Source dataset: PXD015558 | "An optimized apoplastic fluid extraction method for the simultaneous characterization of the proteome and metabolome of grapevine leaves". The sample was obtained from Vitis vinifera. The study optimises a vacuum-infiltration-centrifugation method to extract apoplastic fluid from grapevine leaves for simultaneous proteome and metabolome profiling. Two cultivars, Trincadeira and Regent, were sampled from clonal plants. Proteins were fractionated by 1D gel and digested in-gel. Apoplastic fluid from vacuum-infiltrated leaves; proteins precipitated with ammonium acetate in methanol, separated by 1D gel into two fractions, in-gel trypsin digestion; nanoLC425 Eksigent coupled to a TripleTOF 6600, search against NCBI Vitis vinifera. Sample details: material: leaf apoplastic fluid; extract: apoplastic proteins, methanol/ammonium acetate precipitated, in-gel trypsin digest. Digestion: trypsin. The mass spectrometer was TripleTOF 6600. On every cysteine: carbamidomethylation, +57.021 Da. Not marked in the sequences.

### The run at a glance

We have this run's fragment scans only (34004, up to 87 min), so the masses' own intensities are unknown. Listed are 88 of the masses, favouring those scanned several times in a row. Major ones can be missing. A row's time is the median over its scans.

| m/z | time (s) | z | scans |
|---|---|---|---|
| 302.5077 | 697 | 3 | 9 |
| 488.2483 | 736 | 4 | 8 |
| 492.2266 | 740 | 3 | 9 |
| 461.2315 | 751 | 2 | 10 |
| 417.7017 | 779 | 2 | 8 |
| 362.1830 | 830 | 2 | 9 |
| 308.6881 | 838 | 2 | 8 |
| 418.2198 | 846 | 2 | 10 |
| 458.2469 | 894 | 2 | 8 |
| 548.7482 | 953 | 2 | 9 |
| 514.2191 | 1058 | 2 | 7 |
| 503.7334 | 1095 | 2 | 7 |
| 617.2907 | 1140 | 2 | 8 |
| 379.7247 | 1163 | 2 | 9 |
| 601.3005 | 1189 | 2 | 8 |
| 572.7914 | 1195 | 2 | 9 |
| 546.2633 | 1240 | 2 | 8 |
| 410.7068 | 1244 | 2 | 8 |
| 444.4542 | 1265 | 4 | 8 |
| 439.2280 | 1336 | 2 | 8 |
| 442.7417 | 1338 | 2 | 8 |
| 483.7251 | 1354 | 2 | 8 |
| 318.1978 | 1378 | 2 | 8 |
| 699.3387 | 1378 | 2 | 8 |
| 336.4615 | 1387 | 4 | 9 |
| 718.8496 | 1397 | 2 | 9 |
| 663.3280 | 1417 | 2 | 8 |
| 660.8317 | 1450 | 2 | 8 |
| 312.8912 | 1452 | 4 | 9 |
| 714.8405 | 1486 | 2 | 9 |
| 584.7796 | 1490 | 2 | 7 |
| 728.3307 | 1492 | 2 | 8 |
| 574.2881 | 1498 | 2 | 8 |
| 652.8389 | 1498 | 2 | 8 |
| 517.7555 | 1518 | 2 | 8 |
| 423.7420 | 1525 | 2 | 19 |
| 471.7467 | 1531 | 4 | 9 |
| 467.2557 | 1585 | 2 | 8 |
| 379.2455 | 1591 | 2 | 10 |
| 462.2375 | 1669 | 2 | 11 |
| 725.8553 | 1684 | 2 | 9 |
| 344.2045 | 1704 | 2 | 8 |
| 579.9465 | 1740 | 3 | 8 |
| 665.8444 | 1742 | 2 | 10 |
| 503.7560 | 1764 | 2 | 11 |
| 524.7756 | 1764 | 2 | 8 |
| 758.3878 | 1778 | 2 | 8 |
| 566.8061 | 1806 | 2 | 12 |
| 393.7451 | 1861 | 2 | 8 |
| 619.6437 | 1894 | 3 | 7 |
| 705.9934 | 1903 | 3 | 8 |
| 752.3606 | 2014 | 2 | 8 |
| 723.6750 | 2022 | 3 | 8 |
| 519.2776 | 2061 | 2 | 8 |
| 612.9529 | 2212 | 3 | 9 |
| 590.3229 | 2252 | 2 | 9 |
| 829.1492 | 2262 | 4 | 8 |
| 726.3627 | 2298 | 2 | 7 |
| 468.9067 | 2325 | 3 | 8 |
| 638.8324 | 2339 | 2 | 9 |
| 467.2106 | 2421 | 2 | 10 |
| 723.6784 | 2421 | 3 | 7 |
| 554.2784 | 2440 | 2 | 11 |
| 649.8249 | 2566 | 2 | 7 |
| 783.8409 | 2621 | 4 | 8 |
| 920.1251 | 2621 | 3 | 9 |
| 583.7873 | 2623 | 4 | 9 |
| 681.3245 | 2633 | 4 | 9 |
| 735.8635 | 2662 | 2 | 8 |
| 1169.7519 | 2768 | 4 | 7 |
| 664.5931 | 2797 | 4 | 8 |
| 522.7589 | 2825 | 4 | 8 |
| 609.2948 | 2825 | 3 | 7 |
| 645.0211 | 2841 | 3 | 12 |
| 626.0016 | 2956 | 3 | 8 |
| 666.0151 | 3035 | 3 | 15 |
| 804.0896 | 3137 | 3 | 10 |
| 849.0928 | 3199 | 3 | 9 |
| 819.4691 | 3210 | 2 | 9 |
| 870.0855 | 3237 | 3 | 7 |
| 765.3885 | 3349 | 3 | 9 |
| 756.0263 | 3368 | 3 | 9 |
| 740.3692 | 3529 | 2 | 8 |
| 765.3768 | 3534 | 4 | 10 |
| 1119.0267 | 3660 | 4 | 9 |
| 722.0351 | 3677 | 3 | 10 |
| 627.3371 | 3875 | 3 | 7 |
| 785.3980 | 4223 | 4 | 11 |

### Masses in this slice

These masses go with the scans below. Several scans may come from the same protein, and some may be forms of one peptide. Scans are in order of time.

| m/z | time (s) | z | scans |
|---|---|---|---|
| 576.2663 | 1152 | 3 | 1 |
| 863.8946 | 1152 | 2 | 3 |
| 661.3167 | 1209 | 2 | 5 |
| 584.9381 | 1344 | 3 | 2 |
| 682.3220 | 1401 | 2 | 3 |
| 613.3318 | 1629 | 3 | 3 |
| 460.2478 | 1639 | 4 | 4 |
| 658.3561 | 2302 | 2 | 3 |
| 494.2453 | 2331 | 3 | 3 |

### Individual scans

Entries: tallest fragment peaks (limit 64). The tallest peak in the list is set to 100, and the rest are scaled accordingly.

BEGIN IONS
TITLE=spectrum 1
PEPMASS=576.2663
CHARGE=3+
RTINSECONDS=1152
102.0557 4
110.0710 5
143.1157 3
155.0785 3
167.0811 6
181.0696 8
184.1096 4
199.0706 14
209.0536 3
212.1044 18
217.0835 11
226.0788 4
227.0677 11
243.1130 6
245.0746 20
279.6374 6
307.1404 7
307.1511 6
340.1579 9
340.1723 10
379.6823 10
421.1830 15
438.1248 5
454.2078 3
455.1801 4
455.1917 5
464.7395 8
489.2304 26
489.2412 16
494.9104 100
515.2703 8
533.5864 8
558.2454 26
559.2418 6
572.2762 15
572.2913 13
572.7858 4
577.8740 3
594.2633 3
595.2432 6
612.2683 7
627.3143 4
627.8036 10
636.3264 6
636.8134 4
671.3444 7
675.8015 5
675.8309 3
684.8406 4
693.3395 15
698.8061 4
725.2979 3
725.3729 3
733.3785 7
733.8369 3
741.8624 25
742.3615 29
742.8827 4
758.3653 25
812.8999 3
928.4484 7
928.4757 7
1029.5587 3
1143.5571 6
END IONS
Fragment matches: 102.0557: a1; 110.0710: imm(H); 184.1096: internal PN-CO; 212.1044: internal PN; 217.0835: a2; 227.0677: b2-H2O; 243.1130: internal NQ; 245.0746: b2; 279.6374: y4(2+); 307.1404: y2; 340.1579: internal PNQ; 379.6823: y6(2+); 421.1830: y3; 454.2078: internal PNQN; 455.1917: internal DPNQ; 464.7395: y8(2+); 494.9104: y13(3+); 515.2703: y9(2+); 558.2454: y4; 559.2418: y4 13C; 572.2762: y10(2+); 572.7858: y10(2+) 13C; 612.2683: internal PNQNTG; 627.3143: y11-H2O(2+); 627.8036: y11-NH3(2+); 636.3264: y11(2+); 671.3444: y5; 684.8406: y12-NH3(2+); 693.3395: y12(2+); 741.8624: y13(2+); 742.3615: y13(2+) 13C; 758.3653: y6; 928.4757: y8; 1143.5571: y10
Match: EDPNQNTGISIHNCK - 99%
From: Pectinesterase (PME35_0, A0A438BTM2)

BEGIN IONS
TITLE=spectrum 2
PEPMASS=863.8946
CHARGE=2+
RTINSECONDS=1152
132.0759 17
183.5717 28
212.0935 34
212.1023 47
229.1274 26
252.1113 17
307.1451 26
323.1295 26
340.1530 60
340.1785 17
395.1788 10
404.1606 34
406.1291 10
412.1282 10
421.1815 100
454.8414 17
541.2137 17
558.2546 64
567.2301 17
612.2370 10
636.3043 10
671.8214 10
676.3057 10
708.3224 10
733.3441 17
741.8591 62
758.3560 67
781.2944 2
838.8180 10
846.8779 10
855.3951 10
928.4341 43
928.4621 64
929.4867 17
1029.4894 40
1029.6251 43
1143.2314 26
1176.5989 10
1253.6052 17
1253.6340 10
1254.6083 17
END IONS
Same neutral mass as scan 1, in a different charge state and at about the same time. The peaks in common include that scan's y2, y3, y4, y6, y8 and y13(2+).
Fragment matches: 212.1023: internal PN; 252.1113: internal HN; 307.1451: y2; 404.1606: y3-NH3; 421.1815: y3; 541.2137: y4-NH3; 558.2546: y4; 636.3043: y11(2+); 733.3441: y13-NH3(2+); 741.8591: y13(2+); 758.3560: y6; 781.2944: b7-H2O; 855.3951: prec-NH3(2+); 928.4621: y8; 1029.4894: y9; 1253.6052: y11-H2O; 1254.6083: y11-NH3
Match: EDPNQNTGISIHNCK - 99%
From: Pectinesterase (PME35_0, A0A438BTM2)

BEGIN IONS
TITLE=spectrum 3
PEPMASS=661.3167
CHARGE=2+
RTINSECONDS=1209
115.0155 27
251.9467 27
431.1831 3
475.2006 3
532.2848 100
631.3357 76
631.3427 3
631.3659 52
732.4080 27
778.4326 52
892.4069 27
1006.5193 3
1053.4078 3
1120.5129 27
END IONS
Fragment matches: 532.2848: y5; 631.3427: y6; 778.4326: y7; 1006.5193: y9; 1120.5129: y10
Match: NSNNNFVTAQGR - 90%
From: Pectinesterase (PME35_0, A0A438BTM2)

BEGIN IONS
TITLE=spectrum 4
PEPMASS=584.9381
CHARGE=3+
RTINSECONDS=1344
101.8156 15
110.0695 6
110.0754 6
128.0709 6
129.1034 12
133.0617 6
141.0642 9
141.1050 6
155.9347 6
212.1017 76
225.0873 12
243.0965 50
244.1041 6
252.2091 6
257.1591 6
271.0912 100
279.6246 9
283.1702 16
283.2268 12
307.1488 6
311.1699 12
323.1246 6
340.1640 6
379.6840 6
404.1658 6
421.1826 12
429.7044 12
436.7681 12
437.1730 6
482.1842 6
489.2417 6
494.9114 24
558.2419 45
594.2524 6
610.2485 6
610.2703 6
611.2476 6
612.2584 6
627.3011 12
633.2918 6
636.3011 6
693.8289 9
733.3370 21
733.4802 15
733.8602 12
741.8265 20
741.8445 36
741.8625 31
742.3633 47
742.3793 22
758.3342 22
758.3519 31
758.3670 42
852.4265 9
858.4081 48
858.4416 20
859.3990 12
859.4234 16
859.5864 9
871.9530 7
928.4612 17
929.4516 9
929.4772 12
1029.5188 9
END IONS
Compared with scan 1, the neutral mass is about 26.02 Da heavier. Shared peaks include scan 1's y2, y3, y4, y6, y6(2+), y8, y13(2+) and y13(3+). Shifted by that mass: scan 1's b2 to 271.0912.
Fragment matches: 110.0695: imm(H); 128.0709: a1; 129.1034: y1-H2O; 243.0965: a2; 244.1041: a2 13C; 271.0912: b2; 279.6246: y4(2+); 307.1488: y2; 340.1640: internal PNQ; 379.6840: y6(2+); 404.1658: y3-NH3; 421.1826: y3; 482.1842: b4; 494.9114: y13(3+); 558.2419: y4; 610.2485: b5; 627.3011: y11-H2O(2+); 636.3011: y11(2+); 733.3370: y13-NH3(2+); 741.8625: y13(2+); 742.3633: y13(2+) 13C; 758.3670: y6; 928.4612: y8; 929.4516: y8 13C; 929.4772: y8 13C; 1029.5188: y9
Match: (+26.02)-EDPNQNTGISIHNCK - 85%
From: Pectinesterase (PME35_0, A0A438BTM2)

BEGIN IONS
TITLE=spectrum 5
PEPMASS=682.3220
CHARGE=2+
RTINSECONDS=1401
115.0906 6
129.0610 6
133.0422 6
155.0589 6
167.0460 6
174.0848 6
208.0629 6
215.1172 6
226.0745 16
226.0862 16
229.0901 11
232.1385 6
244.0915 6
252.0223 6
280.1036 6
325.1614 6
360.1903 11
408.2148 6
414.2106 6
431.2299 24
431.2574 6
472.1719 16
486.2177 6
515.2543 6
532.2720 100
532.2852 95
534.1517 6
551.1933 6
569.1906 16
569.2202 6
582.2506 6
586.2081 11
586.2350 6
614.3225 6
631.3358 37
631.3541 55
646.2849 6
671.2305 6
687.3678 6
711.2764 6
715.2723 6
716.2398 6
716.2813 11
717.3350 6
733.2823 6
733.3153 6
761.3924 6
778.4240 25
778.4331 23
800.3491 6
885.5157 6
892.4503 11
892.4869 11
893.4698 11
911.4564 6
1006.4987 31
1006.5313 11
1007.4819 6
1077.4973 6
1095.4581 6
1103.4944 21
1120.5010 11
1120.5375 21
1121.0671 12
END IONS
Relative to scan 3, this peptide measures about 42.01 Da heavier. Recurring here: scan 3's y5, y6, y7, y9 and y10.
Fragment matches: 129.0610: a1; 215.1172: y2-NH3; 226.0862: b2-H2O; 229.0901: internal NN; 232.1385: y2; 244.0915: b2; 360.1903: y3; 414.2106: y4-NH3; 431.2299: y4; 472.1719: b4; 515.2543: y5-NH3; 532.2852: y5; 569.1906: b5-NH3; 586.2350: b5; 614.3225: y6-NH3; 631.3541: y6; 715.2723: b6-H2O; 716.2813: b6-NH3; 733.2823: b6; 761.3924: y7-NH3; 778.4240: y7; 892.4503: y8; 1006.4987: y9; 1103.4944: y10-NH3; 1120.5375: y10
Match: (+42.01)-NSNNNFVTAQGR - 85%
From: Pectinesterase (PME35_0, A0A438BTM2)

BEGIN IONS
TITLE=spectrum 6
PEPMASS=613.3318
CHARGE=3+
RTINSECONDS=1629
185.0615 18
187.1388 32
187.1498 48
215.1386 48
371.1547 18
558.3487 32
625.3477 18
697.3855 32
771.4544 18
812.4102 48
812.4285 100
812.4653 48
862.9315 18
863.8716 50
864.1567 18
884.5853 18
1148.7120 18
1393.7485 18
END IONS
Fragment matches: 187.1388: a2; 215.1386: b2; 558.3487: y4; 625.3477: y10(2+); 697.3855: y12(2+); 771.4544: y6; 812.4285: y14(2+); 862.9315: y15(2+); 1393.7485: y12
Match: ITTEGSTTYLGRPWKK - 90%
From: Pectinesterase (PME35_0, A0A438BTM2)

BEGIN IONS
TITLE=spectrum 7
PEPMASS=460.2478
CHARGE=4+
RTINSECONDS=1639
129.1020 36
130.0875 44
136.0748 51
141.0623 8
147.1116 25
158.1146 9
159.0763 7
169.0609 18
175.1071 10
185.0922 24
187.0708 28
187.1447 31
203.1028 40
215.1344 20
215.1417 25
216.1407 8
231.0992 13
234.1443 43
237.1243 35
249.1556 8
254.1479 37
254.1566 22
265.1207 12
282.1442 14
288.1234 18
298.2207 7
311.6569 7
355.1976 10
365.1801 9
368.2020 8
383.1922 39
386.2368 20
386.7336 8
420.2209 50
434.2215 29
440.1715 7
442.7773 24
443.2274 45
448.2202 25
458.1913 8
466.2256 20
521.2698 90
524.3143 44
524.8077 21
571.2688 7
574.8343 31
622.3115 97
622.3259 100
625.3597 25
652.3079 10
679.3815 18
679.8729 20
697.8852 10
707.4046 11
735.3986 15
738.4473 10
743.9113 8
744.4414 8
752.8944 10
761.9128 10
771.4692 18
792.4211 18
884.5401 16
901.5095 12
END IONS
Same neutral mass as scan 6, in a different charge state and at about the same time. The peaks in common include scan 6's b2, y6 and y10(2+).
Fragment matches: 129.1020: y1-H2O; 130.0875: y1-NH3; 136.0748: imm(Y); 147.1116: y1; 187.1447: a2; 215.1417: b2; 216.1407: b2 13C; 288.1234: internal TEG; 386.2368: y6(2+); 386.7336: y6(2+) 13C; 442.7773: y7(2+); 524.3143: y8(2+); 524.8077: y8(2+) 13C; 571.2688: b6-H2O; 574.8343: y9(2+); 625.3597: y10(2+); 752.8944: y13-H2O(2+); 761.9128: y13(2+); 771.4692: y6; 884.5401: y7
Match: ITTEGSTTYLGRPWKK - 90%
From: Pectinesterase (PME35_0, A0A438BTM2)
Probably mixed in: EGLTTWSK, charge 2, m/z 461.24; its peaks: 187.0708: b2; 234.1443: y2; 420.2209: y3; 521.2698: y4; 622.3259: y5; 735.3986: y6; 792.4211: y7

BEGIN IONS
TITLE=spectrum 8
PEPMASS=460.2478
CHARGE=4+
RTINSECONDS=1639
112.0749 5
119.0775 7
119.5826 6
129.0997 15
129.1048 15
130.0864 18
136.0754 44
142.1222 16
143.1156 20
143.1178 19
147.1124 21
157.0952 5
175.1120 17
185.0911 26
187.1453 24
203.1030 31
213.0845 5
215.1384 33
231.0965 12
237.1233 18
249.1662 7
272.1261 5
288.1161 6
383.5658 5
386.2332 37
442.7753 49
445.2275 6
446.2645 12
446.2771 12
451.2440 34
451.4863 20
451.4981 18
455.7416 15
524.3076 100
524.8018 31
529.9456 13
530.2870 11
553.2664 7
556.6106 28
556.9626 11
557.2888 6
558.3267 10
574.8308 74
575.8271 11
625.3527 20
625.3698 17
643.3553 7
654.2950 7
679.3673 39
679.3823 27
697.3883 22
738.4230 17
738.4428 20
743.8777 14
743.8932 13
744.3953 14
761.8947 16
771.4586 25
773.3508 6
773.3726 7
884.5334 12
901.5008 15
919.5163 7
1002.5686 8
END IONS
The same precursor as scan 7 and at about the same time. Shared peaks include that scan's y6, y6(2+), y7, y7(2+), y8(2+), y9(2+), y10(2+) and y13(2+).
Fragment matches: 129.0997: y1-H2O; 130.0864: y1-NH3; 136.0754: imm(Y); 147.1124: y1; 185.0911: internal TT-H2O; 187.1453: a2; 203.1030: internal TT; 213.0845: internal TE-H2O; 215.1384: b2; 231.0965: internal TE; 288.1161: internal TEG; 386.2332: y6(2+); 442.7753: y7(2+); 445.2275: b4; 455.7416: prec-H2O(4+); 524.3076: y8(2+); 524.8018: y8(2+) 13C; 574.8308: y9(2+); 625.3527: y10(2+); 697.3883: y12(2+); 761.8947: y13(2+); 771.4586: y6; 773.3726: b8-H2O; 884.5334: y7
Match: ITTEGSTTYLGRPWKK - 90%
From: Pectinesterase (PME35_0, A0A438BTM2)

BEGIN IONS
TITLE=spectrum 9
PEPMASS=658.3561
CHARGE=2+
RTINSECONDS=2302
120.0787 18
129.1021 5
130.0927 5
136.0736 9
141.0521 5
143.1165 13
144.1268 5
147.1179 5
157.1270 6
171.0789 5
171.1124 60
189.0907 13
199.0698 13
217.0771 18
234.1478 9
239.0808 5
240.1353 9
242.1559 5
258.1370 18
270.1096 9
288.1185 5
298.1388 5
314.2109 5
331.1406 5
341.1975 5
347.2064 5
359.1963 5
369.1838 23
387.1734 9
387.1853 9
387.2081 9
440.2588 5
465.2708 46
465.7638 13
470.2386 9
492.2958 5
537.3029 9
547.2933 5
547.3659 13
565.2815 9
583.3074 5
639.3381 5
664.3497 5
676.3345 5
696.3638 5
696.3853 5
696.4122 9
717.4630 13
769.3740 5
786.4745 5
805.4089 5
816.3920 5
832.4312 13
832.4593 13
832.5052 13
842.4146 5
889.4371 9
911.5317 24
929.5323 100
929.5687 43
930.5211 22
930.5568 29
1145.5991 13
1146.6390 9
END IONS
Fragment matches: 129.1021: y1-H2O; 143.1165: a2; 147.1179: y1; 171.1124: b2; 234.1478: y2; 240.1353: b3-H2O; 258.1370: b3; 270.1096: internal PDG; 288.1185: internal ASE; 314.2109: internal LSI; 359.1963: a4; 369.1838: b4-H2O; 387.1853: b4; 465.2708: y9(2+); 547.3659: y5; 583.3074: internal PDGLSI; 717.4630: y7; 769.3740: b8; 832.4593: y8; 911.5317: y9-H2O; 929.5323: y9; 930.5211: y9 13C; 1145.5991: y11
Match: VASEPDGLSILSK - 99%
From: Uncharacterized protein (VIT_06s0061g00980, D7SN82)

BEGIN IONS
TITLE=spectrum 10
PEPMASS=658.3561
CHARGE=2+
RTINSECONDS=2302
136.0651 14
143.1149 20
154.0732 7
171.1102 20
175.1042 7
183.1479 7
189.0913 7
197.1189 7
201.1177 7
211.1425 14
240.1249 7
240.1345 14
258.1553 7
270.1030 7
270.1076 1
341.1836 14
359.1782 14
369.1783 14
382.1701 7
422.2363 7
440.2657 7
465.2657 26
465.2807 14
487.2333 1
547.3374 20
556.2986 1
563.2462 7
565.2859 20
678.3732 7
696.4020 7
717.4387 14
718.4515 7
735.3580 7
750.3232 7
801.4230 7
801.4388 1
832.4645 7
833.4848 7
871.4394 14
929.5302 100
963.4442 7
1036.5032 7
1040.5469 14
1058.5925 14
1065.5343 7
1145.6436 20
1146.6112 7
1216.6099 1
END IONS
The same precursor as scan 9 and at about the same time. Recurring here: that scan's b2, y8, y9 and y9(2+).
Fragment matches: 143.1149: a2; 171.1102: b2; 201.1177: internal LS; 240.1345: b3-H2O; 270.1030: internal PDG; 369.1783: b4-H2O; 465.2657: y9(2+); 547.3374: y5; 717.4387: y7; 718.4515: y7 13C; 832.4645: y8; 929.5302: y9; 1040.5469: y10-H2O; 1058.5925: y10; 1216.6099: y12
Match: VASEPDGLSILSK - 99%
From: Uncharacterized protein (VIT_06s0061g00980, D7SN82)

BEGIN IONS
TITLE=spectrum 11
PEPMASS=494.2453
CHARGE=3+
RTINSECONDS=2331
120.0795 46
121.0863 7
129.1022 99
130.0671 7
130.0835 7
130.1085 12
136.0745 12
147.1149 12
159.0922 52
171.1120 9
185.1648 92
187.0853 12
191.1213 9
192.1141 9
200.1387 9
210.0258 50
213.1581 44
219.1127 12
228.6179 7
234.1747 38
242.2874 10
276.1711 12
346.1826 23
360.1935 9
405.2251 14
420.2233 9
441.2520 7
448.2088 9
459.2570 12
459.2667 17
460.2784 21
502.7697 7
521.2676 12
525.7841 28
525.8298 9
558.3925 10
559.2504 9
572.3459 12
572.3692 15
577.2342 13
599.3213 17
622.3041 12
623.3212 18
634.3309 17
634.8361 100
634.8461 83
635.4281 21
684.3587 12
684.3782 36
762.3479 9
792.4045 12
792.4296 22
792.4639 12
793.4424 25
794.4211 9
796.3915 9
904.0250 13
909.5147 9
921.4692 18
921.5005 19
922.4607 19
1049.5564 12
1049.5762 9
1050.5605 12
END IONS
Fragment matches: no ion series assigned
Match: no peptide assigned

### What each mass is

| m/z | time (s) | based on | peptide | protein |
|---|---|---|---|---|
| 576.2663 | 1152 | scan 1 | EDPNQNTGISIHNCK | Pectinesterase (A0A438BTM2) |
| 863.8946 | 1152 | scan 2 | EDPNQNTGISIHNCK | Pectinesterase (A0A438BTM2) |
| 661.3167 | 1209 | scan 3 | NSNNNFVTAQGR | Pectinesterase (A0A438BTM2) |
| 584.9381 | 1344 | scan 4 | (+26.02)-EDPNQNTGISIHNCK | Pectinesterase (A0A438BTM2) |
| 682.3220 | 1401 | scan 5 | (+42.01)-NSNNNFVTAQGR | Pectinesterase (A0A438BTM2) |
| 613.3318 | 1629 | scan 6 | ITTEGSTTYLGRPWKK | Pectinesterase (A0A438BTM2) |
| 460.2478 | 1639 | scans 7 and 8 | ITTEGSTTYLGRPWKK | Pectinesterase (A0A438BTM2) |
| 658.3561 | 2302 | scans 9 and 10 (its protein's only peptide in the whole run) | VASEPDGLSILSK | Uncharacterized protein (D7SN82) (rests on one peptide) |
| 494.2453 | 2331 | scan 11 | unknown | - |

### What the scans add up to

- Scans 1, 2, 3, 4, 5, 6, 7 and 8: 3 peptides of Pectinesterase (PME35_0, A0A438BTM2). These scans cover residues 419-461 of its 490 residues.